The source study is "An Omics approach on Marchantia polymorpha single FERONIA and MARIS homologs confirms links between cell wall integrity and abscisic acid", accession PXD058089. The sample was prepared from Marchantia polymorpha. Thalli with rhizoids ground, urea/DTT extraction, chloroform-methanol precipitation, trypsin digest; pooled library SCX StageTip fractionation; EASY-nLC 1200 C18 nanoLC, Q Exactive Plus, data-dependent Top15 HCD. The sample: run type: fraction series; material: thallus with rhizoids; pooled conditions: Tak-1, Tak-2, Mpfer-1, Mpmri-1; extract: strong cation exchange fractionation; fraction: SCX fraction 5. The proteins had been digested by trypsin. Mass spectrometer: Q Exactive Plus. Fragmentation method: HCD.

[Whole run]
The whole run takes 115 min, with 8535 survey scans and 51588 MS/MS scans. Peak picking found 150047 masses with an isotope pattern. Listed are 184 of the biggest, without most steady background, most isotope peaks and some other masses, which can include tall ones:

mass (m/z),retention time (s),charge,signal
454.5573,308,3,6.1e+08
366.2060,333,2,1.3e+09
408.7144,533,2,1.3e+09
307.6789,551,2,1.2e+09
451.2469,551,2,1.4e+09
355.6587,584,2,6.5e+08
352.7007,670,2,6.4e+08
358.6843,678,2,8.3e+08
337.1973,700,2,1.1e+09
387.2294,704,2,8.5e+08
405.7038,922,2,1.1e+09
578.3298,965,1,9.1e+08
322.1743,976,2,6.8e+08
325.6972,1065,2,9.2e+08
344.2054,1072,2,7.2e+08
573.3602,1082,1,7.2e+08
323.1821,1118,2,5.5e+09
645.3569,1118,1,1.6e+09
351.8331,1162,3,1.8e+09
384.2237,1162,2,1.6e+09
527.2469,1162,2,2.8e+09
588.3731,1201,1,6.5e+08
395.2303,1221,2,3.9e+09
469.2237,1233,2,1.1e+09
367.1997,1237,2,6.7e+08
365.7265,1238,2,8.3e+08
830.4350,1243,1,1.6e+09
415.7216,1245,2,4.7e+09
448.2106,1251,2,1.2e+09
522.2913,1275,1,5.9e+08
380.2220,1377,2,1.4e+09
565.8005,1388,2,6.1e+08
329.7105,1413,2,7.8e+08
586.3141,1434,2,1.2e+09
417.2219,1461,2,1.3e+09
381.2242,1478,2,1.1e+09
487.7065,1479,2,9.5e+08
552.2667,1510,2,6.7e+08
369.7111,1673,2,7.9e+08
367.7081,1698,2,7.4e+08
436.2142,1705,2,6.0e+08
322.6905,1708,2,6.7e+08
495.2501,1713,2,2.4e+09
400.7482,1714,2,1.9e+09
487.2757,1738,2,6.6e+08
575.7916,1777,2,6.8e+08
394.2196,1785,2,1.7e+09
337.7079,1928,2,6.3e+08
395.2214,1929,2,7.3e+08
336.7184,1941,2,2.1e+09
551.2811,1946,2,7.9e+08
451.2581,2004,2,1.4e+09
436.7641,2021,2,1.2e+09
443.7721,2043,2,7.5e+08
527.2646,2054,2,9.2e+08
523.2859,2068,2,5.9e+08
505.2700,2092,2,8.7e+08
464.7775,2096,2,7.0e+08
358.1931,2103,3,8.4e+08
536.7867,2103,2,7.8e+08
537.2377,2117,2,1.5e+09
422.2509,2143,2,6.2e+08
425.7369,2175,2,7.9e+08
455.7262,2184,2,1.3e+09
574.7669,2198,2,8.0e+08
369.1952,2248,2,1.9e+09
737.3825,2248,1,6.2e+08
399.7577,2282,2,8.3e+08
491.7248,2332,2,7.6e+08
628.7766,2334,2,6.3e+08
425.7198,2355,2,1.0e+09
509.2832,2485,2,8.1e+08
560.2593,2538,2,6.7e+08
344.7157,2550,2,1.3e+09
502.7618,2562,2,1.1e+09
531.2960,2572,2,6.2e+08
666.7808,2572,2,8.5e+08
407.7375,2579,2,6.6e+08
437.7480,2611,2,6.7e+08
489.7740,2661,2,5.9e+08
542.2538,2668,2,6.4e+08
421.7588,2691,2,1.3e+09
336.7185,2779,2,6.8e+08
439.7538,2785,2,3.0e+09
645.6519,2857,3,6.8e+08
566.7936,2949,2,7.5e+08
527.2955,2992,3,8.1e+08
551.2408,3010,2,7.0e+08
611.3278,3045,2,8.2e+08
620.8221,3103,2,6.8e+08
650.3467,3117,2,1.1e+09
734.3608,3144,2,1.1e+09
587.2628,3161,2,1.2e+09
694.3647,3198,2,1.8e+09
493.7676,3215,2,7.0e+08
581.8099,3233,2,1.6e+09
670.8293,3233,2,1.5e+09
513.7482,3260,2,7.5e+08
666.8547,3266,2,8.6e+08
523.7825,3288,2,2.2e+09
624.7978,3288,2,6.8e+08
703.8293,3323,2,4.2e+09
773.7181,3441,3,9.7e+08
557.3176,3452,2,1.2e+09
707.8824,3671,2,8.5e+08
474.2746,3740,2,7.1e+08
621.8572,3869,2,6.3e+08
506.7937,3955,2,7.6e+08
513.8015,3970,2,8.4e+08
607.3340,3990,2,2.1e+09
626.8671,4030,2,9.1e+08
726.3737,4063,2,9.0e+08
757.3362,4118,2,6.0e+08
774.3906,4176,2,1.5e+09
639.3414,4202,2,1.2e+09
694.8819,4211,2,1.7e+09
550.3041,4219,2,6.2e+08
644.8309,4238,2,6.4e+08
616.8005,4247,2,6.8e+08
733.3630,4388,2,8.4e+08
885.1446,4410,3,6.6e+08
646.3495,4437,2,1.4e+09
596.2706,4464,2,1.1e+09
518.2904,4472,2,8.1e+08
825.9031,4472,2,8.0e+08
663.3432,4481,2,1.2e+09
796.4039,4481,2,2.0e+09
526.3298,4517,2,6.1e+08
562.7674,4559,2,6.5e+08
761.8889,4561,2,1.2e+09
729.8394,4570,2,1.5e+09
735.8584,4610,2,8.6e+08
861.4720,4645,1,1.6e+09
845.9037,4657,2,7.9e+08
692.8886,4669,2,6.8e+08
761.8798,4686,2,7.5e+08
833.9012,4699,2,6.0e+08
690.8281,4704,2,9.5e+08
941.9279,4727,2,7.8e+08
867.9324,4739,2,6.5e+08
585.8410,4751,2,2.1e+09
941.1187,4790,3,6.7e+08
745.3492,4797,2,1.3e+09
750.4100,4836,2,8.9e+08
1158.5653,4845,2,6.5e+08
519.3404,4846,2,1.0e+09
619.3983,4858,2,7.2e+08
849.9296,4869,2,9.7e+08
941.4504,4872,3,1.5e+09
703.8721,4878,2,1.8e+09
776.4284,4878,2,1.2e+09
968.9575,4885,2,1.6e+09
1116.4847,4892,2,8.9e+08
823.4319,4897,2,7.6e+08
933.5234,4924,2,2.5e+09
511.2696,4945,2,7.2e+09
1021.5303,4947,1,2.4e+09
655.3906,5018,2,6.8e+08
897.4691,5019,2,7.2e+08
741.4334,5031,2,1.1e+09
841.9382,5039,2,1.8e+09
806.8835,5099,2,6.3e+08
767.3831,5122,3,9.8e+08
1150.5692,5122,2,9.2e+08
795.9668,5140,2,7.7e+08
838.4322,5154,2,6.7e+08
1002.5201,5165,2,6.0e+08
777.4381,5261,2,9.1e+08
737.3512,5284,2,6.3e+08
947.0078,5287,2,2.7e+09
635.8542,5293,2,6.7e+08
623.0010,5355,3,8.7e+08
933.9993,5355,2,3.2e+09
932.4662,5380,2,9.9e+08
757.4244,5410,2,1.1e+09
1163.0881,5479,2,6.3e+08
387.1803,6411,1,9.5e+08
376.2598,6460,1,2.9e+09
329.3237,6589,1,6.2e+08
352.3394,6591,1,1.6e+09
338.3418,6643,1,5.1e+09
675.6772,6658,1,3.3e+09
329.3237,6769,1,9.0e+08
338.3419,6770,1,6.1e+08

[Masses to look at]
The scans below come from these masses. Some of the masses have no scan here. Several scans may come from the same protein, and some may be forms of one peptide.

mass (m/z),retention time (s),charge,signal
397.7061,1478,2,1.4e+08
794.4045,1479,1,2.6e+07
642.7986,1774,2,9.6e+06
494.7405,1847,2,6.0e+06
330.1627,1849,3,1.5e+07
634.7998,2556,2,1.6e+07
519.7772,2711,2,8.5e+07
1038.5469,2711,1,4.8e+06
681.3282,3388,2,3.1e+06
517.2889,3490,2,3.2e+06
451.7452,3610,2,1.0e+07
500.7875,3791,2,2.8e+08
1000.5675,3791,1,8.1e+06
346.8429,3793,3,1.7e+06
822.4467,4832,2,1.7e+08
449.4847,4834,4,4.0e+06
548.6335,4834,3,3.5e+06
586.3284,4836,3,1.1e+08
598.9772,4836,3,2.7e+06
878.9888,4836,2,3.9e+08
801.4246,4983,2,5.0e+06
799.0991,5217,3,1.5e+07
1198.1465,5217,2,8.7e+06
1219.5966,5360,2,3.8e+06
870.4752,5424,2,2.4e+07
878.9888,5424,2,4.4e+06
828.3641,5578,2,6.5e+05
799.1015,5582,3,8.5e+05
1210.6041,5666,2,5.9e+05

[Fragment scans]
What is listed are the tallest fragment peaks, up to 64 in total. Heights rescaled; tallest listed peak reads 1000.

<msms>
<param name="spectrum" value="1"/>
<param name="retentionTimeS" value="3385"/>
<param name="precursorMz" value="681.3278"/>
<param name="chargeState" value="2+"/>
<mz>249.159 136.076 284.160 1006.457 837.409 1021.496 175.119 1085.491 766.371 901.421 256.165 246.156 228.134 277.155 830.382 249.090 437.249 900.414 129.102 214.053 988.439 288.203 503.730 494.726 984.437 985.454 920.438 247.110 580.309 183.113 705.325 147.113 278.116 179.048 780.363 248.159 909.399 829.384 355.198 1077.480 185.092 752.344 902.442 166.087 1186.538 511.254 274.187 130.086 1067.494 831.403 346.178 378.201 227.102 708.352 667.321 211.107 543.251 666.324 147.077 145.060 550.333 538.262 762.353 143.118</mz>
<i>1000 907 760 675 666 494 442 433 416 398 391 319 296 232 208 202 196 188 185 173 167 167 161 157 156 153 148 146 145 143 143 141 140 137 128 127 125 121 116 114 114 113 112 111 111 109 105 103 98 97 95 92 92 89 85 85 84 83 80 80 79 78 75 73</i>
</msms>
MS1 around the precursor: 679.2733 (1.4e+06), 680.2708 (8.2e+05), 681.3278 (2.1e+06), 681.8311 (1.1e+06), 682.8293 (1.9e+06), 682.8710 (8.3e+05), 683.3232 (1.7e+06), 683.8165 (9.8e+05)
Matched peaks: {"175.119": "y1+", "288.203": "y2+", "580.309": "y4+", "766.371": "y6+", "837.409": "y7+", "984.437": "y8+", "1085.491": "y9+", "543.251": "y9++", "277.155": "b2+", "378.201": "b3+", "346.178": "y5-H2O++", "1021.496": "y9-CH4SO+", "511.254": "y9-CH4SO++", "249.159": "a2+", "136.076": "imm. Y"}
Ranking:
#1 YITM(ox)AGEYELR: good

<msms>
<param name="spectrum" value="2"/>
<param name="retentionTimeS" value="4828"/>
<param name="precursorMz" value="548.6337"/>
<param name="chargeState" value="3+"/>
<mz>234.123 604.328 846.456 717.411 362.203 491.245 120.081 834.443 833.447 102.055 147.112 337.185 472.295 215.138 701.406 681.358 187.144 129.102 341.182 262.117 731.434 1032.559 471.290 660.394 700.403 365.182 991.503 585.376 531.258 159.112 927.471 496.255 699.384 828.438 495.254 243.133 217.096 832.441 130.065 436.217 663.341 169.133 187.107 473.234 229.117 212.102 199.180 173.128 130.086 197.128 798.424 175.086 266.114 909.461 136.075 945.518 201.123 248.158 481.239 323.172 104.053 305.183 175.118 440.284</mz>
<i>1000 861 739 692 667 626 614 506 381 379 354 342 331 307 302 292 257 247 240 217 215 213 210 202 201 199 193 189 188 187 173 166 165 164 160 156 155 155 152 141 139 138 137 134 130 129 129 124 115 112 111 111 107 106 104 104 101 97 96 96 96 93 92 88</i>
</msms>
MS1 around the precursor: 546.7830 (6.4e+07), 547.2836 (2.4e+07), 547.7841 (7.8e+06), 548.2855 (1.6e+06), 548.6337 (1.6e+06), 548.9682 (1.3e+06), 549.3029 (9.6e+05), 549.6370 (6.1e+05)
Matched peaks: {"147.112": "y1+", "248.158": "y2+", "305.183": "y3+", "362.203": "y4+", "491.245": "y5+", "604.328": "y6+", "717.411": "y7+", "846.456": "y8+", "945.518": "y9+", "1032.559": "y10+", "215.138": "b2+", "798.424": "b9+", "927.471": "b10+", "129.102": "y1-H2O+", "130.086": "y1-NH3+", "473.234": "y5-H2O+", "828.438": "y8-H2O+", "197.128": "b2-H2O+", "495.254": "b6-H2O+", "681.358": "b8-H2O+", "909.461": "b10-H2O+", "187.144": "a2+", "159.112": "internal SV-CO", "187.107": "internal SV", "201.123": "internal VE-CO", "212.102": "internal GPG", "229.117": "internal VE", "243.133": "internal EL", "341.182": "internal PGSV", "102.055": "imm. E"}
Ranking:
#1 ITGPGSVSVELLEGGTK: firm

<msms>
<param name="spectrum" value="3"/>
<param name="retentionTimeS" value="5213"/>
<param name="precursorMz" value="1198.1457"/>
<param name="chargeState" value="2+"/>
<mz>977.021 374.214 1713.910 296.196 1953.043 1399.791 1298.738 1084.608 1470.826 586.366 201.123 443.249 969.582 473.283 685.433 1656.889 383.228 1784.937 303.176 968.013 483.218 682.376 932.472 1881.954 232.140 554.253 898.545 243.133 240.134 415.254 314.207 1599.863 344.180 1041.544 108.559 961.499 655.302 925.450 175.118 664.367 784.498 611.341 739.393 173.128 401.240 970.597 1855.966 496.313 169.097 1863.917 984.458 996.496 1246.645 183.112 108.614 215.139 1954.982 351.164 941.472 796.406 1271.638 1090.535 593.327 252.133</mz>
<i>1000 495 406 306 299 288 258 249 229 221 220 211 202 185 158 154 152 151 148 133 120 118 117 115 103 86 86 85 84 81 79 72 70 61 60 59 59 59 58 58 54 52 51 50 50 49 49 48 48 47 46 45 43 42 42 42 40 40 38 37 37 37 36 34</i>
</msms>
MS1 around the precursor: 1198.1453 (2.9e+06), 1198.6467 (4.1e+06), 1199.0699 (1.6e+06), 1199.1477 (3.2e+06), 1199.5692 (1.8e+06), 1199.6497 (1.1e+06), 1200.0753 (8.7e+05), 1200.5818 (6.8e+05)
Matched peaks: {"175.118": "y1+", "232.140": "y2+", "303.176": "y3+", "374.214": "y4+", "473.283": "y5+", "586.366": "y6+", "685.433": "y7+", "784.498": "y8+", "898.545": "y9+", "969.582": "y10+", "1084.608": "y11+", "1298.738": "y13+", "1399.791": "y14+", "1470.826": "y15+", "1599.863": "y16+", "1656.889": "y17+", "1713.910": "y18+", "1784.937": "y19+", "1953.043": "y21+", "977.021": "y21++", "1041.544": "y22++", "201.123": "b2+", "314.207": "b3+", "443.249": "b4+", "611.341": "b6+", "682.376": "b7+", "739.393": "b8+", "996.496": "b11+", "968.013": "y21-H2O++", "183.112": "b2-H2O+", "296.196": "b3-H2O+", "593.327": "b6-H2O+", "664.367": "b7-H2O+", "173.128": "a2+", "415.254": "a4+", "169.097": "internal PA", "215.139": "internal TI", "240.134": "internal PAA", "243.133": "internal IE", "344.180": "internal TIE", "483.218": "internal PAAGGE"}
Ranking:
#1 VTIEPAAGGEATTLDANVVLVAAGR: firm

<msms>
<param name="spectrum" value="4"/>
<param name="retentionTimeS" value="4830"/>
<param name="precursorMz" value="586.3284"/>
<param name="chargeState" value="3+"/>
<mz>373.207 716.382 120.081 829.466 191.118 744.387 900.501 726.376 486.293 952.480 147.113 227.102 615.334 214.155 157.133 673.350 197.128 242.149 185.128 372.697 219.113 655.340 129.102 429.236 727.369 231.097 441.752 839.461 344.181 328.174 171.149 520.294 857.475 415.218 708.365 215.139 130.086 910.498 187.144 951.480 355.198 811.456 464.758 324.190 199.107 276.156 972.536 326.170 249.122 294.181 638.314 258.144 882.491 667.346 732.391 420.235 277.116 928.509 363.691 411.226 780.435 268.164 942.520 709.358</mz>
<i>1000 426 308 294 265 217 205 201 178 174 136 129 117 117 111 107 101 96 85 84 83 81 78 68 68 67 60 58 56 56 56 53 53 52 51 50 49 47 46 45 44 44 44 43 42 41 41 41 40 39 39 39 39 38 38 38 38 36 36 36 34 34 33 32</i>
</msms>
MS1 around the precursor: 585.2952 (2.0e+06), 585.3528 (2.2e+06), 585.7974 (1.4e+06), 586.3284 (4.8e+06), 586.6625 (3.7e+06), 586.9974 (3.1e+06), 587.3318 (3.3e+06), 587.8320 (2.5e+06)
Matched peaks: {"147.113": "y1+", "276.156": "y2+", "373.207": "y3+", "486.293": "y4+", "615.334": "y5+", "716.382": "y6+", "829.466": "y7+", "900.501": "y8+", "242.149": "b2+", "673.350": "b7+", "744.387": "b8+", "857.475": "b9+", "928.509": "b10+", "129.102": "y1-H2O+", "130.086": "y1-NH3+", "258.144": "y2-H2O+", "355.198": "y3-H2O+", "811.456": "y7-H2O+", "882.491": "y8-H2O+", "441.752": "y8-H2O++", "324.190": "b3-NH3+", "411.226": "b4-NH3+", "655.340": "b7-H2O+", "726.376": "b8-H2O+", "839.461": "b9-H2O+", "910.498": "b10-H2O+", "214.155": "a2+", "157.133": "internal AL-CO", "185.128": "internal AL", "187.144": "internal LT-CO", "197.128": "internal LT-H2O", "199.107": "internal PE-CO", "215.139": "internal LT", "227.102": "internal PE", "231.097": "internal TE", "326.170": "internal LTE-H2O", "344.181": "internal LTE", "415.218": "internal ALTE"}
Ranking:
#1 QIVSSTGALALTEIPEK: firm

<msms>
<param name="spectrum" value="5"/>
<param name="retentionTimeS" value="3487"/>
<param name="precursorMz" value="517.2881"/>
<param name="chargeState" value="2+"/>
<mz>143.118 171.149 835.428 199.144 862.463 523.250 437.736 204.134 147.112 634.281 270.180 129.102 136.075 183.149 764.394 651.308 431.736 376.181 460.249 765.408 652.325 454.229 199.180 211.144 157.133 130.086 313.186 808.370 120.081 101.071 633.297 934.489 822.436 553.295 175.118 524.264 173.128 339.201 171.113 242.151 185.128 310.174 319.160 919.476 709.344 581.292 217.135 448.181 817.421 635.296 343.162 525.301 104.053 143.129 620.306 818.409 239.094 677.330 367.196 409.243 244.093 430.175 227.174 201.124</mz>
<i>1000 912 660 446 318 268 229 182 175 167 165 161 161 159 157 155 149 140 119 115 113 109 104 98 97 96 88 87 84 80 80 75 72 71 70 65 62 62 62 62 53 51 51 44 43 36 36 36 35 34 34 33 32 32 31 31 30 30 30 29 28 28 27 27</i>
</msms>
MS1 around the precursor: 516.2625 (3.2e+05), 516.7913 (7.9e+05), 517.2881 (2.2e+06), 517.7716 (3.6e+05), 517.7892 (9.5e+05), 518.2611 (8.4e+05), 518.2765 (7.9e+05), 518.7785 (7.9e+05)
Matched peaks: {"147.112": "y1+", "204.134": "y2+", "319.160": "y3+", "376.181": "y4+", "523.250": "y5+", "651.308": "y6+", "764.394": "y7+", "835.428": "y8+", "934.489": "y9+", "199.144": "b2+", "270.180": "b3+", "129.102": "y1-H2O+", "130.086": "y1-NH3+", "633.297": "y6-H2O+", "634.281": "y6-NH3+", "817.421": "y8-H2O+", "818.409": "y8-NH3+", "171.149": "a2+", "143.118": "internal VA-CO", "157.133": "internal AL-CO", "171.113": "internal VA", "185.128": "internal AL", "242.151": "internal LQ", "313.186": "internal ALQ", "448.181": "internal QFGD", "101.071": "imm. Q", "120.081": "imm. F"}
Ranking:
#1 VVALQFGDGK: firm

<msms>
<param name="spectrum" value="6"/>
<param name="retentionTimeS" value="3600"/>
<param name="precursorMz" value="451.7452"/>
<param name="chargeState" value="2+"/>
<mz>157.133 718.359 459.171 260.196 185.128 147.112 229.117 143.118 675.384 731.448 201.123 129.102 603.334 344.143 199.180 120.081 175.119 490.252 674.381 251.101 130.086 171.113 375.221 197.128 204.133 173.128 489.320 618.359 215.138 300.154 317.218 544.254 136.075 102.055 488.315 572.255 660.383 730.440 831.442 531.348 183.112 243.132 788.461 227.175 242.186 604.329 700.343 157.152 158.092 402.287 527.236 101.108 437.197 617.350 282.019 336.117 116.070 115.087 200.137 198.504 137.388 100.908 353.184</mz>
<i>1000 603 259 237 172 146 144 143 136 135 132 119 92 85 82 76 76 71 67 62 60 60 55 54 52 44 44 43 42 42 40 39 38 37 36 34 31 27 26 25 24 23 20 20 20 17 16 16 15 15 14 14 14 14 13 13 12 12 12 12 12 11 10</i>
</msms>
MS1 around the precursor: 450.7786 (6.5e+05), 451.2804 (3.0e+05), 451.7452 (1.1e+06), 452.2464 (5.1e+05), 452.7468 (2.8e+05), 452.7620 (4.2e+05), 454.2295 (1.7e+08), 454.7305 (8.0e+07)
Matched peaks: {"147.112": "y1+", "260.196": "y2+", "375.221": "y3+", "490.252": "y4+", "603.334": "y5+", "718.359": "y6+", "831.442": "y7+", "185.128": "b2+", "300.154": "b3+", "129.102": "y1-H2O+", "130.086": "y1-NH3+", "242.186": "y2-H2O+", "700.343": "y6-H2O+", "157.133": "a2+", "201.123": "internal ID-CO", "229.117": "internal ID", "344.143": "internal DLD", "459.171": "internal DLDD", "101.108": "imm. K"}
Ranking:
#1 AIDLDDIK: firm

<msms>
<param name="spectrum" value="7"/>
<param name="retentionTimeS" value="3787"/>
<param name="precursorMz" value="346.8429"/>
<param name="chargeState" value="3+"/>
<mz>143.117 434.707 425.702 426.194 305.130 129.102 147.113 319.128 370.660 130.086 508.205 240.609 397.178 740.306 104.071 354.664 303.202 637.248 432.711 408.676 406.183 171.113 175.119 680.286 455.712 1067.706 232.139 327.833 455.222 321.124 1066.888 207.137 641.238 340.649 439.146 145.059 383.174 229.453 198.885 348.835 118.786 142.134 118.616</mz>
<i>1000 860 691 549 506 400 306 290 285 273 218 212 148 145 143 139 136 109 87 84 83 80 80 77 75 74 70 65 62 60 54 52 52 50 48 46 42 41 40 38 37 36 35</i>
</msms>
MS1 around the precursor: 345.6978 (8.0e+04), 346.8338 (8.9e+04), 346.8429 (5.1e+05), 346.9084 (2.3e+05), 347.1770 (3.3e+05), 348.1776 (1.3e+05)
Matched peaks: {"147.113": "y1+", "303.202": "y3+", "434.707": "y8++", "327.833": "y9+++", "171.113": "b2+", "508.205": "b5+", "637.248": "b6+", "129.102": "y1-H2O+", "130.086": "y1-NH3+", "680.286": "y6-H2O+", "340.649": "y6-H2O++", "425.702": "y8-H2O++", "426.194": "y8-NH3++", "143.117": "a2+"}
Ranking:
#1 GLGLEEVGVK with a calcium ion in place of two protons (+37.947 Da); the site is not settled: good

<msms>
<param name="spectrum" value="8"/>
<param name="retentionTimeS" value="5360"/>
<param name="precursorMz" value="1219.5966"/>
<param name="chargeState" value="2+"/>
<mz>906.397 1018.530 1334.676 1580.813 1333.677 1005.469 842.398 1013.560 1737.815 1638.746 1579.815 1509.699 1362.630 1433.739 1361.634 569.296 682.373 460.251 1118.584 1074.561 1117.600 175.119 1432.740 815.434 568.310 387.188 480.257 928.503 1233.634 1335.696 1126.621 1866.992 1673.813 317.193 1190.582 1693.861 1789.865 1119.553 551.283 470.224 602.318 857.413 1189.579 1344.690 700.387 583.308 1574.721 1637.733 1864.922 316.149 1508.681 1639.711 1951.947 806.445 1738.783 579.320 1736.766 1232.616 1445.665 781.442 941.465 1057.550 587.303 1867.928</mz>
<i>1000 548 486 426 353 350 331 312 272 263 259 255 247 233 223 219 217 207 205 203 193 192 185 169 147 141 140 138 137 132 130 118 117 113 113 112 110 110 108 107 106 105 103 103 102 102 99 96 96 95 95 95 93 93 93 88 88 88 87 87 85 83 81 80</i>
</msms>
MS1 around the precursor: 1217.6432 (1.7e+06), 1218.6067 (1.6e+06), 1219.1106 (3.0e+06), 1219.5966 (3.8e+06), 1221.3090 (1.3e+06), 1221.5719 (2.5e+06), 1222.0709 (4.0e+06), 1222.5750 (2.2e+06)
Matched peaks: {"175.119": "y1+", "460.251": "y4+", "906.397": "y8+", "1005.469": "y9+", "1189.579": "y11+", "1361.634": "y13+", "1508.681": "y14+", "1637.733": "y15+", "387.188": "b4+", "700.387": "b7+", "928.503": "b9+", "842.398": "y8-CH4SO+", "941.465": "y9-CH4SO+", "583.308": "b6-H2O+", "682.373": "b7-H2O+", "781.442": "b8-H2O+", "1057.550": "b10-H2O+", "1190.582": "y11+ iso1", "1362.630": "y13+ iso1", "1638.746": "y15+ iso1"}
Ranking:
#1 LGSEITVVEFGDAIVPSM(ox)DGEVR at M+2: good

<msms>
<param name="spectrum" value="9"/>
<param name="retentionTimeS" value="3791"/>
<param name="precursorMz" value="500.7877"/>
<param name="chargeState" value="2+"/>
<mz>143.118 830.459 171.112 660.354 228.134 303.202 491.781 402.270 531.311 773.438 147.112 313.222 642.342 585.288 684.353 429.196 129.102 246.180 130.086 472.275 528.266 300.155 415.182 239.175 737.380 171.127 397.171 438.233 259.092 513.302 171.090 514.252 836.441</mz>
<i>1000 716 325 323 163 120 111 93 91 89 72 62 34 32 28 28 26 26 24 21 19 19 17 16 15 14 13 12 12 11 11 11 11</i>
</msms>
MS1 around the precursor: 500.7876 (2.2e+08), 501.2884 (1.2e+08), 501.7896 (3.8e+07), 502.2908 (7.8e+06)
Compared with scan 7, this peptide measures about 37.95 Da lighter. Recurring here: scan 7's b2+, y1+ and y3+.
Matched peaks: {"147.112": "y1+", "246.180": "y2+", "303.202": "y3+", "402.270": "y4+", "531.311": "y5+", "660.354": "y6+", "773.438": "y7+", "830.459": "y8+", "472.275": "y9++", "171.112": "b2+", "228.134": "b3+", "129.102": "y1-H2O+", "130.086": "y1-NH3+", "513.302": "y5-H2O+", "642.342": "y6-H2O+", "737.380": "b8-H2O+", "836.441": "b9-H2O+", "143.118": "a2+", "491.781": "prec-H2O++", "259.092": "internal EE", "300.155": "internal GLE", "415.182": "internal EEVG", "429.196": "internal GLEE"}
Ranking:
#1 GLGLEEVGVK: firm

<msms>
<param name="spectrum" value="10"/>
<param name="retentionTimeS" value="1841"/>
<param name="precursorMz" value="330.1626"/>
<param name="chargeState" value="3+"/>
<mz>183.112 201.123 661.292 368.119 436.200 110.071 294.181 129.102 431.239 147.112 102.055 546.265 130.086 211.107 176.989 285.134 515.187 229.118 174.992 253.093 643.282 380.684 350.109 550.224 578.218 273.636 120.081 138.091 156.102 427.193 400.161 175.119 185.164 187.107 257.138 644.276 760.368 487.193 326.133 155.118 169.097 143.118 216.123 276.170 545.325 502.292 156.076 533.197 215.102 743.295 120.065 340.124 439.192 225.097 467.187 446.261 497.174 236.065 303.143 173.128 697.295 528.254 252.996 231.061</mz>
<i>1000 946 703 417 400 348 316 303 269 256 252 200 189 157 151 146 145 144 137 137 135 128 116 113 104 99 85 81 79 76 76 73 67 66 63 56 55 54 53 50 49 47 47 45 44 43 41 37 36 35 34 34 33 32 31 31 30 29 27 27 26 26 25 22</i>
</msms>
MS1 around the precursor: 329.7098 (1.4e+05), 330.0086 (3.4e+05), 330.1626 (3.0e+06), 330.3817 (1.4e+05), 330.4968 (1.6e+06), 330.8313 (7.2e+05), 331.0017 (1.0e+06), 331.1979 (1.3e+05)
Matched peaks: {"147.112": "y1+", "294.181": "y2+", "431.239": "y3+", "216.123": "y3++", "546.265": "y4+", "273.636": "y4++", "661.292": "y5+", "760.368": "y6+", "380.684": "y6++", "229.118": "b2+", "129.102": "y1-H2O+", "130.086": "y1-NH3+", "276.170": "y2-H2O+", "528.254": "y4-H2O+", "643.282": "y5-H2O+", "436.200": "y7-H2O++", "211.107": "b2-H2O+", "201.123": "a2+", "187.107": "internal VD-CO", "215.102": "internal VD", "225.097": "internal DH-CO", "231.061": "internal DD", "253.093": "internal DH", "257.138": "internal HF-CO", "285.134": "internal HF", "368.119": "internal DDH", "400.161": "internal DHF", "467.187": "internal VDDH", "515.187": "internal DDHF", "102.055": "imm. E", "110.071": "imm. H", "120.081": "imm. F"}
Ranking:
#1 VEVDDHFK: firm

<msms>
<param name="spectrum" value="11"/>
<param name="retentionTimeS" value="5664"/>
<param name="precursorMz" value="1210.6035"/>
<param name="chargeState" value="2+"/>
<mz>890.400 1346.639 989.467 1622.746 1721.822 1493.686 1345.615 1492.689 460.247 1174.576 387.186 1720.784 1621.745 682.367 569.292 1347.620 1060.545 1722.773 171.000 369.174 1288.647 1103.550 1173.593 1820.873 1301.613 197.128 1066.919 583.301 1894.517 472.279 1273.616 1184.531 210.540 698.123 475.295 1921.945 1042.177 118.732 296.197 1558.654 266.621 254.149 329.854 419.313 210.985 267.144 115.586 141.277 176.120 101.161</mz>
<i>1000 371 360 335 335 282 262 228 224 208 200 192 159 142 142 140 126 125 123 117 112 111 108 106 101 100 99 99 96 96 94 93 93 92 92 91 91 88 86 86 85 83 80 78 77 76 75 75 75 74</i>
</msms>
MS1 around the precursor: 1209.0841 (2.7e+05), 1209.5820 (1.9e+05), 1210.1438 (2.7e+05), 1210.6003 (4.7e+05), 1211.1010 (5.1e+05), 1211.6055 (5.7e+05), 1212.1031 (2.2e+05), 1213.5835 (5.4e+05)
Matched peaks: {"460.247": "y4+", "890.400": "y8+", "989.467": "y9+", "1173.593": "y11+", "1345.615": "y13+", "1492.689": "y14+", "1621.745": "y15+", "387.186": "b4+", "369.174": "b4-H2O+", "583.301": "b6-H2O+", "682.367": "b7-H2O+", "1493.686": "y14+ iso1"}
Ranking:
#1 LGSEITVVEFGDAIVPSMDGEVR: good

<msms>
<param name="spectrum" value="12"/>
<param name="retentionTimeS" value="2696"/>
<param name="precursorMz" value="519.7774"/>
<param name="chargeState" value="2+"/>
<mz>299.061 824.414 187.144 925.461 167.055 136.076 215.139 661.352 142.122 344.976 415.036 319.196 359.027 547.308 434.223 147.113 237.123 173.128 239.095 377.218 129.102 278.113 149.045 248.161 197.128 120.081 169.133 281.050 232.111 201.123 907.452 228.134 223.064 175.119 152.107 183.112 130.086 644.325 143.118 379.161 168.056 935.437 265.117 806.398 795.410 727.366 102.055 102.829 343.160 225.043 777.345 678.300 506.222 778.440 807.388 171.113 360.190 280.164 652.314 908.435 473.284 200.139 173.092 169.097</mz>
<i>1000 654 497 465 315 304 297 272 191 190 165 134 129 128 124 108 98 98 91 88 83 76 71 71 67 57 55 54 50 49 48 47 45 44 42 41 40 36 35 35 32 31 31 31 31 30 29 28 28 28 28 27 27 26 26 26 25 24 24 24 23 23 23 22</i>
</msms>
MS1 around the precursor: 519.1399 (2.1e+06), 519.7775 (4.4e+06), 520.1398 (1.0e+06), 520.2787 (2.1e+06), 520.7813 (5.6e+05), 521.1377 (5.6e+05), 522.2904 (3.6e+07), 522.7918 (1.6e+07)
Matched peaks: {"147.113": "y1+", "248.161": "y2+", "319.196": "y3+", "434.223": "y4+", "547.308": "y5+", "661.352": "y6+", "824.414": "y7+", "925.461": "y8+", "215.139": "b2+", "129.102": "y1-H2O+", "130.086": "y1-NH3+", "644.325": "y6-NH3+", "806.398": "y7-H2O+", "807.388": "y7-NH3+", "907.452": "y8-H2O+", "908.435": "y8-NH3+", "197.128": "b2-H2O+", "360.190": "b3-H2O+", "187.144": "a2+", "173.092": "internal AT", "200.139": "internal NL-CO", "228.134": "internal NL", "237.123": "internal TY-CO", "265.117": "internal TY", "278.113": "internal YN", "343.160": "internal NLD", "379.161": "internal TYN", "506.222": "internal YNLD", "136.076": "imm. Y"}
Ranking:
#1 ITYNLDATK: firm

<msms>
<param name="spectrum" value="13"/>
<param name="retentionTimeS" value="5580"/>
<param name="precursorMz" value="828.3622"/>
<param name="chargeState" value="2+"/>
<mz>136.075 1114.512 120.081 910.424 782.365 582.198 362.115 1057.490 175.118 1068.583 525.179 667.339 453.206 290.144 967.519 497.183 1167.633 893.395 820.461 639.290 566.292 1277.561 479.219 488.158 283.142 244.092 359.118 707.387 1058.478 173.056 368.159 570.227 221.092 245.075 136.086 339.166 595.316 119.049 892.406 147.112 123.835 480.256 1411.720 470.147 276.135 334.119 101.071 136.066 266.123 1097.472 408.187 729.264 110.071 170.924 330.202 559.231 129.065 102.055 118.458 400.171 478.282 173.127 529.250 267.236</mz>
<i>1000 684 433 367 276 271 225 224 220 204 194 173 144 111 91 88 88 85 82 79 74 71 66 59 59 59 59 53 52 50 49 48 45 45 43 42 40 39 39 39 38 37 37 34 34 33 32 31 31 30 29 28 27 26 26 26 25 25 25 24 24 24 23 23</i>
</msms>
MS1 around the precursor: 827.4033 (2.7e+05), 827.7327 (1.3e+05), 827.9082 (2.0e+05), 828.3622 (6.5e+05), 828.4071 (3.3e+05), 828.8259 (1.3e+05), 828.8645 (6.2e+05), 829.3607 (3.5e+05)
Matched peaks: {"175.118": "y1+", "290.144": "y2+", "453.206": "y3+", "566.292": "y4+", "667.339": "y5+", "782.365": "y6+", "910.424": "y7+", "1057.490": "y8+", "529.250": "y8++", "1114.512": "y9+", "639.290": "y10++", "892.406": "y7-H2O+", "893.395": "y7-NH3+", "221.092": "internal YG", "276.135": "internal FQ", "368.159": "internal FYG", "101.071": "imm. Q", "120.081": "imm. F", "136.075": "imm. Y"}
Ranking:
#1 C(cam)AFYGFQDTLYDR: firm
Probable second peptide in the scan: DGADEVTFLNITGFR/2 at m/z 827.91, with b2+ 173.056, b3+ 244.092, b4+ 359.118, y4+ 480.256, b5+ 488.158, y7+ 820.461, y9+ 1068.583, y12+ 1411.720

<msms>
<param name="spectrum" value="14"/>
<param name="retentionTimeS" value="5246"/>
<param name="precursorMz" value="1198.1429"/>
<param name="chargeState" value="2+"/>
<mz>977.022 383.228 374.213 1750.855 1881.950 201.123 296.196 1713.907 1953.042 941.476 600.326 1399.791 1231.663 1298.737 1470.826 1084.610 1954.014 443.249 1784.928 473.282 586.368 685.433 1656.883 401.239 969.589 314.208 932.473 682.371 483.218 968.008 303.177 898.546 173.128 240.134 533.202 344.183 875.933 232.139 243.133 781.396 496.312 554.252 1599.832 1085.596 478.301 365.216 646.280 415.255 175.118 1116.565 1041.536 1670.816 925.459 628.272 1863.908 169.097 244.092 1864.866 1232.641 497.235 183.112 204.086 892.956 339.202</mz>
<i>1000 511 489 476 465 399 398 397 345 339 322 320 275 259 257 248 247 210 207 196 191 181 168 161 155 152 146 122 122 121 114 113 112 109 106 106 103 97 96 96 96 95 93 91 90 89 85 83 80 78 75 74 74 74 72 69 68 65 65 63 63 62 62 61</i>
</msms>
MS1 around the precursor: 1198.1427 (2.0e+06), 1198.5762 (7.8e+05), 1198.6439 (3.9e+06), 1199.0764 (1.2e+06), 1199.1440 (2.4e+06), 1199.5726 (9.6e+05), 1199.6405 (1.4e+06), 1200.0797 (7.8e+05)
Same precursor as scan 3. The peaks in common include scan 3's y14+, y15+, y17+, y18+, y19+, y21+, y21++ and y22++.
Matched peaks: {"175.118": "y1+", "232.139": "y2+", "303.177": "y3+", "374.213": "y4+", "473.282": "y5+", "586.368": "y6+", "685.433": "y7+", "898.546": "y9+", "969.589": "y10+", "1084.610": "y11+", "1298.737": "y13+", "1399.791": "y14+", "1470.826": "y15+", "1656.883": "y17+", "1713.907": "y18+", "1784.928": "y19+", "1953.042": "y21+", "977.022": "y21++", "1041.536": "y22++", "201.123": "b2+", "314.208": "b3+", "443.249": "b4+", "682.371": "b7+", "925.459": "b10+", "968.008": "y21-H2O++", "183.112": "b2-H2O+", "296.196": "b3-H2O+", "173.128": "a2+", "415.255": "a4+", "169.097": "internal PA", "240.134": "internal PAA", "243.133": "internal IE", "244.092": "internal GGE", "344.183": "internal TIE", "483.218": "internal PAAGGE"}
Ranking:
#1 VTIEPAAGGEATTLDANVVLVAAGR: firm

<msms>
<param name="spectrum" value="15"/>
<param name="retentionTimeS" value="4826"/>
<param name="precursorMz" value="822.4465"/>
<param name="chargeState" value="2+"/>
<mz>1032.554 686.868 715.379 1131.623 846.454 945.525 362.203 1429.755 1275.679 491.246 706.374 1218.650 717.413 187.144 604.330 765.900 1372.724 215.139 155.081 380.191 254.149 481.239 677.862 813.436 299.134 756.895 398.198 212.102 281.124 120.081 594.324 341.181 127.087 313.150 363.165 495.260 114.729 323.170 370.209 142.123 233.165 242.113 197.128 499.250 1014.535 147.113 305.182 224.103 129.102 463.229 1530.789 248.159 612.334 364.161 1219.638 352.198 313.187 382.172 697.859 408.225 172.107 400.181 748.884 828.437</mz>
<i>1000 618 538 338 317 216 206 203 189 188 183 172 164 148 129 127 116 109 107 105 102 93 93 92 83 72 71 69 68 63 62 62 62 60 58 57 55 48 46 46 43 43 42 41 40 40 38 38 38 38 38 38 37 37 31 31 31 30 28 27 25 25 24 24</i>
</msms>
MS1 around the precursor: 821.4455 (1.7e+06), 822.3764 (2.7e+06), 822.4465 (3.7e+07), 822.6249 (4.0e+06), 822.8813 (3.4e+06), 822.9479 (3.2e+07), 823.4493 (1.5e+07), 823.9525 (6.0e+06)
The same neutral mass as scan 2, at another charge and at about the same time. Shared peaks include that scan's y3+, y4+, y5+, y6+, y7+, y8+, y9+ and y10+.
Matched peaks: {"147.113": "y1+", "248.159": "y2+", "305.182": "y3+", "362.203": "y4+", "491.246": "y5+", "604.330": "y6+", "717.413": "y7+", "846.454": "y8+", "945.525": "y9+", "1032.554": "y10+", "1131.623": "y11+", "1218.650": "y12+", "1275.679": "y13+", "1372.724": "y14+", "686.868": "y14++", "1429.755": "y15+", "715.379": "y15++", "1530.789": "y16+", "765.900": "y16++", "215.139": "b2+", "612.334": "b7+", "129.102": "y1-H2O+", "828.437": "y8-H2O+", "1014.535": "y10-H2O+", "677.862": "y14-H2O++", "706.374": "y15-H2O++", "756.895": "y16-H2O++", "197.128": "b2-H2O+", "254.149": "b3-H2O+", "408.225": "b5-H2O+", "495.260": "b6-H2O+", "594.324": "b7-H2O+", "187.144": "a2+", "813.436": "prec-H2O++", "127.087": "internal GP-CO", "155.081": "internal GP", "212.102": "internal GPG", "224.103": "internal PGS-H2O", "242.113": "internal PGS", "299.134": "internal GPGS", "313.150": "internal TGPG", "341.181": "internal PGSV"}
Ranking:
#1 ITGPGSVSVELLEGGTK: firm

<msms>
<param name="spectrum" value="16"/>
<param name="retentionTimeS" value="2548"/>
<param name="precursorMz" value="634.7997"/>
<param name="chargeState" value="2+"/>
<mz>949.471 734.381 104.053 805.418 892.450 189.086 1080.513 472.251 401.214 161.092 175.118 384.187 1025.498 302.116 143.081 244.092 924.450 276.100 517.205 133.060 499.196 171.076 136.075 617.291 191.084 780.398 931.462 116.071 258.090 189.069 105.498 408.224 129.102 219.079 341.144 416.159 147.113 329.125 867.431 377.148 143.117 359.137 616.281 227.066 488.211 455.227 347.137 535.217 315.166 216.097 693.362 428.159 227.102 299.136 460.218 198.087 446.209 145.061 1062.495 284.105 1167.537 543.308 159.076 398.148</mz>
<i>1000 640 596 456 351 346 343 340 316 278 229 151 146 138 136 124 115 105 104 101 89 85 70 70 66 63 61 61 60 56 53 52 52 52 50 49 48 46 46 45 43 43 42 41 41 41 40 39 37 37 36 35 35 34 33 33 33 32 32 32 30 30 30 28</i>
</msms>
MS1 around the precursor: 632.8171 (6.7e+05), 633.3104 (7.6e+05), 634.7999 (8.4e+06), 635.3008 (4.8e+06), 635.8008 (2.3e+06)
Matched peaks: {"175.118": "y1+", "401.214": "y3+", "472.251": "y4+", "734.381": "y6+", "805.418": "y7+", "892.450": "y8+", "949.471": "y9+", "1080.513": "y10+", "1167.537": "y11+", "189.086": "b2+", "377.148": "b4+", "535.217": "b6+", "384.187": "y3-NH3+", "455.227": "y4-NH3+", "931.462": "y9-H2O+", "1062.495": "y10-H2O+", "171.076": "b2-H2O+", "302.116": "b3-H2O+", "359.137": "b4-H2O+", "517.205": "b6-H2O+", "616.281": "b7-H2O+", "161.092": "a2+", "145.061": "internal GS", "159.076": "internal SA", "189.069": "internal MG", "191.084": "internal SM-CO", "198.087": "internal GSA-H2O", "216.097": "internal GSA", "219.079": "internal SM", "227.102": "internal PE", "258.090": "internal SMG-H2O", "276.100": "internal SMG", "315.166": "internal GSAV", "347.137": "internal MGSA", "104.053": "imm. M", "136.075": "imm. Y"}
Ranking:
#1 TSMGSAVYAPER: firm

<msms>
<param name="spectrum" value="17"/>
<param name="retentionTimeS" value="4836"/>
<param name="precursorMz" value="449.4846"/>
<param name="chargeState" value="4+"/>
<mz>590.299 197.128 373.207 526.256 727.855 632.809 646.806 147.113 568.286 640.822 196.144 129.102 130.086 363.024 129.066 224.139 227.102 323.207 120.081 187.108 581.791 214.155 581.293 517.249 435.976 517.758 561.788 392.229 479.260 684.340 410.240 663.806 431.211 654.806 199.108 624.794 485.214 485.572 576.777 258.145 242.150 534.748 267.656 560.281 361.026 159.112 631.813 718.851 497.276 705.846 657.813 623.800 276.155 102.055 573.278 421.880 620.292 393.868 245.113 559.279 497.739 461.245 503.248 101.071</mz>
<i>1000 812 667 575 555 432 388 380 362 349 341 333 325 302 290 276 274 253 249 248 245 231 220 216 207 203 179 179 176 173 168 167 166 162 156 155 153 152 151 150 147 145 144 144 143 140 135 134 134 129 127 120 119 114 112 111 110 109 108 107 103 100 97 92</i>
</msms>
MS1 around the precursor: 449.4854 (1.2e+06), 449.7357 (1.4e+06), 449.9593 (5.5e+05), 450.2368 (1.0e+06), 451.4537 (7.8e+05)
Relative to scan 4, this peptide measures about 37.95 Da heavier. Shared peaks include that scan's b2+, y1+, y2+ and y3+.
Matched peaks: {"147.113": "y1+", "276.155": "y2+", "373.207": "y3+", "187.108": "y3++", "561.788": "y10++", "590.299": "y11++", "640.822": "y12++", "684.340": "y13++", "727.855": "y14++", "242.150": "b2+", "129.102": "y1-H2O+", "130.086": "y1-NH3+", "258.145": "y2-H2O+", "517.758": "y9-NH3++", "581.293": "y11-H2O++", "581.791": "y11-NH3++", "631.813": "y12-H2O++", "718.851": "y14-H2O++", "224.139": "b2-H2O+", "323.207": "b3-H2O+", "410.240": "b4-H2O+", "497.276": "b5-H2O+", "101.071": "a1+", "214.155": "a2+", "129.066": "internal GA", "199.108": "internal PE-CO", "227.102": "internal PE", "102.055": "imm. E"}
Ranking:
#1 QIVSSTGALALTEIPEK and a calcium ion in place of two protons (+37.947 Da), position not fixed by the fragments: good

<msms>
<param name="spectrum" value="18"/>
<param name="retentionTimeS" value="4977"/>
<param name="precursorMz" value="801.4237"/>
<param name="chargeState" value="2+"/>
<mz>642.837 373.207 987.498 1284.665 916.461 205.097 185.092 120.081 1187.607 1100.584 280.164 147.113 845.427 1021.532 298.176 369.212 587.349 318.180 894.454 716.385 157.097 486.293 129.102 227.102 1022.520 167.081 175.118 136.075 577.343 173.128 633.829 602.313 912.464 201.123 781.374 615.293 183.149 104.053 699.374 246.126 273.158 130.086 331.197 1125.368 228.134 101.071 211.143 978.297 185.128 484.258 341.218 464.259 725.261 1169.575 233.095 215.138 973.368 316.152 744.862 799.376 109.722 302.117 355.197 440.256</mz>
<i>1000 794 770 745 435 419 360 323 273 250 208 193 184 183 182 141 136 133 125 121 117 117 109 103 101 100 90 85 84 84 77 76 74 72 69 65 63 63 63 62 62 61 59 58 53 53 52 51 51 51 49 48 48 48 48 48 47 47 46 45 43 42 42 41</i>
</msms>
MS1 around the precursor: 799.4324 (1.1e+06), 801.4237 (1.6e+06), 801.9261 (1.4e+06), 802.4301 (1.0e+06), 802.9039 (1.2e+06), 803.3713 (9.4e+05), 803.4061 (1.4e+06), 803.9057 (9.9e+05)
Matched peaks: {"147.113": "y1+", "373.207": "y3+", "486.293": "y4+", "716.385": "y6+", "845.427": "y7+", "916.461": "y8+", "987.498": "y9+", "1100.584": "y10+", "1187.607": "y11+", "1284.665": "y12+", "642.837": "y12++", "699.374": "y13++", "205.097": "b2+", "318.180": "b3+", "129.102": "y1-H2O+", "130.086": "y1-NH3+", "355.197": "y3-H2O+", "633.829": "y12-H2O++", "484.258": "b5-H2O+", "157.097": "internal PS-CO", "167.081": "internal PS-H2O", "173.128": "internal SI-CO", "183.149": "internal LP-CO", "185.092": "internal PS", "185.128": "internal IA", "201.123": "internal SI", "211.143": "internal LP", "215.138": "internal TL", "227.102": "internal PE", "280.164": "internal LPS-H2O", "298.176": "internal LPS", "369.212": "internal PSIA", "120.081": "imm. F"}
Ranking:
#1 FGLPSIAAEETLPEK: firm

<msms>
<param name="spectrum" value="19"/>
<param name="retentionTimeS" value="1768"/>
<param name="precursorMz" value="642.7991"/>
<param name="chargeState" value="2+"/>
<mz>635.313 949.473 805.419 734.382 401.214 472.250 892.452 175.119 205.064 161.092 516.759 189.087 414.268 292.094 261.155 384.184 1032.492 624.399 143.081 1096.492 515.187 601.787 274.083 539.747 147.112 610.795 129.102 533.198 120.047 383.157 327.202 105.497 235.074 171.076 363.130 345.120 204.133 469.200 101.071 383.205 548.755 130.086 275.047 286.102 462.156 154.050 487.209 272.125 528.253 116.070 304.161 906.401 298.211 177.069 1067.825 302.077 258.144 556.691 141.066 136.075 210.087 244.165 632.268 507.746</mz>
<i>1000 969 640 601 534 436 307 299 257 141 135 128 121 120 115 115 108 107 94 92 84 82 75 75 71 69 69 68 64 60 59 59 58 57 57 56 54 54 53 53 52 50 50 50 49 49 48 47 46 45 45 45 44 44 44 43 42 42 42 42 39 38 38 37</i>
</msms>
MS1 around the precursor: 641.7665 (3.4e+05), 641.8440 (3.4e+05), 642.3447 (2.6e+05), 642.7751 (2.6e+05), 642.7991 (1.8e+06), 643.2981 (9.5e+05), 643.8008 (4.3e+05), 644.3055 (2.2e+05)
Relative to scan 16, the neutral mass is about 16.00 Da heavier. Shared peaks include that scan's b2+, y1+, y3+, y4+, y6+, y7+, y8+ and y9+.
Matched peaks: {"175.119": "y1+", "304.161": "y2+", "401.214": "y3+", "472.250": "y4+", "635.313": "y5+", "734.382": "y6+", "805.419": "y7+", "892.452": "y8+", "949.473": "y9+", "548.755": "y10++", "189.087": "b2+", "383.205": "y3-H2O+", "384.184": "y3-NH3+", "516.759": "y10-CH4SO++", "539.747": "y10-H2O++", "171.076": "b2-H2O+", "272.125": "b3-CH4SO+", "533.198": "b6-H2O+", "632.268": "b7-H2O+", "161.092": "a2+", "610.795": "prec-CH4SO++", "177.069": "internal M(ox)G-CO", "205.064": "internal M(ox)G", "235.074": "internal SM(ox)", "258.144": "internal SAV", "274.083": "internal SM(ox)G-H2O", "292.094": "internal SM(ox)G", "363.130": "internal M(ox)GSA", "136.075": "imm. Y"}
Ranking:
#1 TSM(ox)GSAVYAPER: firm

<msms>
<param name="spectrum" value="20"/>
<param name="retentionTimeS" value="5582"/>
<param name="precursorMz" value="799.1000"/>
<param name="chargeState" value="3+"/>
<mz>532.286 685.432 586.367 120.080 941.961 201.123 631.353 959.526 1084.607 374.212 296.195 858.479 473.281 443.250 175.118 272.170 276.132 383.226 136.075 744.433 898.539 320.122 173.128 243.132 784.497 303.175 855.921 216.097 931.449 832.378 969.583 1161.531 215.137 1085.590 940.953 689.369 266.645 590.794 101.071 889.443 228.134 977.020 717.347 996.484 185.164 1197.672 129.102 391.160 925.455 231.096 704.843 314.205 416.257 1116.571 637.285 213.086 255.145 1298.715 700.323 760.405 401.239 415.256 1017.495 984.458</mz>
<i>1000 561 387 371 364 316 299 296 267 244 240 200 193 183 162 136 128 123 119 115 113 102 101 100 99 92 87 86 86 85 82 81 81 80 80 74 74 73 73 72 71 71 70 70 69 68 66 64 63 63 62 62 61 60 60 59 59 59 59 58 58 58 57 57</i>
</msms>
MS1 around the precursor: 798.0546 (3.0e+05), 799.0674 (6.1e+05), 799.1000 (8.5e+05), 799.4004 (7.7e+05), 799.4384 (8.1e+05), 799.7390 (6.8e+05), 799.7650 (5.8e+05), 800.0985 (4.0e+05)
Same neutral mass as scan 3, at another charge, but 6 min later. Shared peaks include scan 3's y6+, y7+, y8+, y9+, y10+, y11+, y13+ and y21++.
Matched peaks: {"175.118": "y1+", "303.175": "y3+", "374.212": "y4+", "473.281": "y5+", "586.367": "y6+", "685.432": "y7+", "784.497": "y8+", "898.539": "y9+", "969.583": "y10+", "1084.607": "y11+", "1197.672": "y12+", "1298.715": "y13+", "977.020": "y21++", "201.123": "b2+", "314.205": "b3+", "443.250": "b4+", "925.455": "b10+", "996.484": "b11+", "296.195": "b3-H2O+", "173.128": "a2+", "415.256": "a4+"}
Ranking:
#1 VTIEPAAGGEATTLDANVVLVAAGR: firm

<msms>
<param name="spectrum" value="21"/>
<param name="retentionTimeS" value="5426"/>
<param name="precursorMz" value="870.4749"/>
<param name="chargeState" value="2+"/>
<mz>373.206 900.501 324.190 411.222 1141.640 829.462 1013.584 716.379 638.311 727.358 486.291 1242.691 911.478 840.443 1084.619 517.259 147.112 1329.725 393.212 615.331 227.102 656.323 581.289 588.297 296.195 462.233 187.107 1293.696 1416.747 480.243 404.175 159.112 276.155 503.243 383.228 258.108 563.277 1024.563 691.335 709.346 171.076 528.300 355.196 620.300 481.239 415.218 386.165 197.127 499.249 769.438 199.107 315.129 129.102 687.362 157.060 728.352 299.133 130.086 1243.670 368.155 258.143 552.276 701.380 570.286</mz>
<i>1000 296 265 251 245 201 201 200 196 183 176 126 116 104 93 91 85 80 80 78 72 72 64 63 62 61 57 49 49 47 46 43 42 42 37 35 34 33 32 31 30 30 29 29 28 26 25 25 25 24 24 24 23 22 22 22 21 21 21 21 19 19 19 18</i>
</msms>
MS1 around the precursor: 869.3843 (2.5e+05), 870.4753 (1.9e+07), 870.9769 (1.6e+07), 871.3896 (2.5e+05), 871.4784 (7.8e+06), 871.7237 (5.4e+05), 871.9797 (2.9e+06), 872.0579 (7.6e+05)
Compared with scan 4, the neutral mass is about 17.03 Da lighter. The peaks in common include that scan's y1+, y2+, y3+, y4+, y5+, y6+, y7+ and y8+. Shifted by that mass: scan 4's b7+ to 656.323, b8+ to 727.358, b9+ to 840.443, b10+ to 911.478.
Matched peaks: {"147.112": "y1+", "276.155": "y2+", "373.206": "y3+", "486.291": "y4+", "615.331": "y5+", "716.379": "y6+", "829.462": "y7+", "900.501": "y8+", "1013.584": "y9+", "1084.619": "y10+", "1141.640": "y11+", "1242.691": "y12+", "1329.725": "y13+", "1416.747": "y14+", "324.190": "b3+", "411.222": "b4+", "656.323": "b7+", "727.358": "b8+", "840.443": "b9+", "911.478": "b10+", "1024.563": "b11+", "129.102": "y1-H2O+", "130.086": "y1-NH3+", "258.143": "y2-H2O+", "355.196": "y3-H2O+", "393.212": "b4-H2O+", "480.243": "b5-H2O+", "581.289": "b6-H2O+", "638.311": "b7-H2O+", "709.346": "b8-H2O+", "197.127": "a2+", "296.195": "a3+", "383.228": "a4+", "159.112": "internal VS-CO", "187.107": "internal VS", "199.107": "internal PE-CO", "227.102": "internal PE", "415.218": "internal ALTE"}
Ranking:
#1 (pyro)-QIVSSTGALALTEIPEK: firm

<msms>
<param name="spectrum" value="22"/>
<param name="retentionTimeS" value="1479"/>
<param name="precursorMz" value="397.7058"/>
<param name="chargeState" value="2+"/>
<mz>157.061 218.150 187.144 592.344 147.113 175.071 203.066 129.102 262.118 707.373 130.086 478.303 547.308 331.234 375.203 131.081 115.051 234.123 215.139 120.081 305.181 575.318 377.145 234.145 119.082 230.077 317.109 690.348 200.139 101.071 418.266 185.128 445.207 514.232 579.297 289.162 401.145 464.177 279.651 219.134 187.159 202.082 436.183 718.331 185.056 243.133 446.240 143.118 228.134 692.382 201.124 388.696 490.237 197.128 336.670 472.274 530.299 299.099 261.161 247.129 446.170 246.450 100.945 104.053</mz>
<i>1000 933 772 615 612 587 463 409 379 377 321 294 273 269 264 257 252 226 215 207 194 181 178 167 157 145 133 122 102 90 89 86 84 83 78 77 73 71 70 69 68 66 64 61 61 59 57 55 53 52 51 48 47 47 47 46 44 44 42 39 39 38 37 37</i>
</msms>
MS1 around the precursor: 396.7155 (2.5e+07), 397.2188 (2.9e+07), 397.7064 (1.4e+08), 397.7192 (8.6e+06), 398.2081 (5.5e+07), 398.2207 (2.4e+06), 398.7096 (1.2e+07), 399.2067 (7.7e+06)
Matched peaks: {"147.113": "y1+", "218.150": "y2+", "331.234": "y3+", "478.303": "y4+", "592.344": "y5+", "707.373": "y6+", "203.066": "b2+", "317.109": "b3+", "464.177": "b4+", "129.102": "y1-H2O+", "130.086": "y1-NH3+", "200.139": "y2-H2O+", "201.124": "y2-NH3+", "575.318": "y5-NH3+", "690.348": "y6-NH3+", "185.056": "b2-H2O+", "299.099": "b3-H2O+", "446.170": "b4-H2O+", "175.071": "a2+", "436.183": "a4+", "388.696": "prec-H2O++", "185.128": "internal IA", "202.082": "internal DN-CO", "230.077": "internal DN", "234.123": "internal NF-CO", "261.161": "internal FI", "262.118": "internal NF", "375.203": "internal NFI", "377.145": "internal DNF", "446.240": "internal NFIA", "120.081": "imm. F"}
Ranking:
#1 SDNFIAK: firm

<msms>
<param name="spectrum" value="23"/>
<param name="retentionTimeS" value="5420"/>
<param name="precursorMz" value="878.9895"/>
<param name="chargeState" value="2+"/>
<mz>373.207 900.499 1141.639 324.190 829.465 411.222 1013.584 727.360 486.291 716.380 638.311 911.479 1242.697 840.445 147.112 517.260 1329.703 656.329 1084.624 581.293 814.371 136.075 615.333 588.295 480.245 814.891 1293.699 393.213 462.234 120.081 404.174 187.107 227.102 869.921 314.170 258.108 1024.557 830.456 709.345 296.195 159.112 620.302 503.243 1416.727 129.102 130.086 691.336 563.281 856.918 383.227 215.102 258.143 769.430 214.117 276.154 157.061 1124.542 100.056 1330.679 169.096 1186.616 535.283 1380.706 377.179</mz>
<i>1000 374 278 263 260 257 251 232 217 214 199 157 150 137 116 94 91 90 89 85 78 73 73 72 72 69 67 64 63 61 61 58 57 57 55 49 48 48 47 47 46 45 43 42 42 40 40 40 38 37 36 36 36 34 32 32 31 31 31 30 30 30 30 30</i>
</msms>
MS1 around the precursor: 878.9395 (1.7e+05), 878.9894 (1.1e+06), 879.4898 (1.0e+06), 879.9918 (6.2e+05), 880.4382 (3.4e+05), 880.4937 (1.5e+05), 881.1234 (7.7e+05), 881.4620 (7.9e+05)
Same neutral mass as scan 4, in a different charge state, but 10 min later. Recurring here: scan 4's y1+, y2+, y3+, y4+, y5+, y6+, y7+ and y8+.
Matched peaks: {"147.112": "y1+", "276.154": "y2+", "373.207": "y3+", "486.291": "y4+", "615.333": "y5+", "716.380": "y6+", "829.465": "y7+", "900.499": "y8+", "1013.584": "y9+", "1084.624": "y10+", "1141.639": "y11+", "1242.697": "y12+", "129.102": "y1-H2O+", "130.086": "y1-NH3+", "258.143": "y2-H2O+", "324.190": "b3-NH3+", "411.222": "b4-NH3+", "656.329": "b7-NH3+", "727.360": "b8-NH3+", "840.445": "b9-NH3+", "911.479": "b10-NH3+", "1024.557": "b11-NH3+", "159.112": "internal VS-CO", "169.096": "internal VS-H2O", "187.107": "internal VS", "227.102": "internal PE"}
Ranking:
#1 QIVSSTGALALTEIPEK: firm

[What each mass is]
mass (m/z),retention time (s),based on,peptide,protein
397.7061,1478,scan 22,SDNFIAK,Pectinesterase (A0A176W094)
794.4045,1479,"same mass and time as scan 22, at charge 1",SDNFIAK,Pectinesterase (A0A176W094)
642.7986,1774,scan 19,TSM(ox)GSAVYAPER,MHD domain-containing protein (A0A176VY07)
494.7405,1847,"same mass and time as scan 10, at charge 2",VEVDDHFK,Dihydrolipoyl dehydrogenase (A0A176W2X0)
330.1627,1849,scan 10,VEVDDHFK,Dihydrolipoyl dehydrogenase (A0A176W2X0)
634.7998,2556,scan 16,TSMGSAVYAPER,MHD domain-containing protein (A0A176VY07)
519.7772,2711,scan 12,ITYNLDATK,Pectinesterase (A0A176W094)
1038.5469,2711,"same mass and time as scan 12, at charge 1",ITYNLDATK,Pectinesterase (A0A176W094)
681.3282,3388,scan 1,YITM(ox)AGEYELR,MHD domain-containing protein (A0A176VY07)
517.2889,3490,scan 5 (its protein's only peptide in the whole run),VVALQFGDGK,F-box domain-containing protein (A0A176WL80) (rests on one peptide)
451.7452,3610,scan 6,AIDLDDIK,MHD domain-containing protein (A0A176VY07)
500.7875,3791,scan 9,GLGLEEVGVK,Dihydrolipoyl dehydrogenase (A0A176W2X0)
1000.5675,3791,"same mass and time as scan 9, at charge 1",GLGLEEVGVK,Dihydrolipoyl dehydrogenase (A0A176W2X0)
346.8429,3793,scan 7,"GLGLEEVGVK plus a calcium ion in place of two protons (+37.947 Da), site not determined",Dihydrolipoyl dehydrogenase (A0A176W2X0)
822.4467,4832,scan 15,ITGPGSVSVELLEGGTK,Dihydrolipoyl dehydrogenase (A0A176W2X0)
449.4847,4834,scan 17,"QIVSSTGALALTEIPEK, carrying a calcium ion in place of two protons (+37.947 Da) at an undetermined site",Dihydrolipoyl dehydrogenase (A0A176W2X0)
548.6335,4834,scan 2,ITGPGSVSVELLEGGTK,Dihydrolipoyl dehydrogenase (A0A176W2X0)
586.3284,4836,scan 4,QIVSSTGALALTEIPEK,Dihydrolipoyl dehydrogenase (A0A176W2X0)
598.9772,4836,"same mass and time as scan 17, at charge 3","QIVSSTGALALTEIPEK and a calcium ion in place of two protons (+37.947 Da), position not fixed by the fragments",Dihydrolipoyl dehydrogenase (A0A176W2X0)
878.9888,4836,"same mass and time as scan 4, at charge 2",QIVSSTGALALTEIPEK,Dihydrolipoyl dehydrogenase (A0A176W2X0)
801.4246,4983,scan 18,FGLPSIAAEETLPEK,MHD domain-containing protein (A0A176VY07)
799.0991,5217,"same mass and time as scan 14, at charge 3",VTIEPAAGGEATTLDANVVLVAAGR,Dihydrolipoyl dehydrogenase (A0A176W2X0)
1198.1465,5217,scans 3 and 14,VTIEPAAGGEATTLDANVVLVAAGR,Dihydrolipoyl dehydrogenase (A0A176W2X0)
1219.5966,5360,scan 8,LGSEITVVEFGDAIVPSM(ox)DGEVR at M+2,Dihydrolipoyl dehydrogenase (A0A176W2X0)
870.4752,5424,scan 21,(pyro)-QIVSSTGALALTEIPEK,Dihydrolipoyl dehydrogenase (A0A176W2X0)
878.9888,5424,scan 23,QIVSSTGALALTEIPEK,Dihydrolipoyl dehydrogenase (A0A176W2X0)
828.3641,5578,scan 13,C(cam)AFYGFQDTLYDR,Pectinesterase (A0A176W094)
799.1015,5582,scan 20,VTIEPAAGGEATTLDANVVLVAAGR,Dihydrolipoyl dehydrogenase (A0A176W2X0)
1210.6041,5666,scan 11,LGSEITVVEFGDAIVPSMDGEVR,Dihydrolipoyl dehydrogenase (A0A176W2X0)

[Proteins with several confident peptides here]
- Scans 1, 6, 16, 18 and 19: 4 peptides of MHD domain-containing protein (AXG93_4368s1540, A0A176VY07). These scans cover residues 252-259, 349-360, 382-396 and 435-445 of its 447 residues.
- Scans 2, 3, 4, 7, 8, 9, 10, 11, 14, 15, 17, 20, 21 and 23: 6 peptides of Dihydrolipoyl dehydrogenase (AXG93_2015s1160, A0A176W2X0). These scans cover residues 169-185, 212-228, 248-270, 302-326, 332-341 and 348-355 of its 519 residues.
- Scans 12, 13 and 22: 3 peptides of Pectinesterase (AXG93_812s1110, A0A176W094). These scans cover residues 144-152, 166-172 and 207-219 of its 366 residues.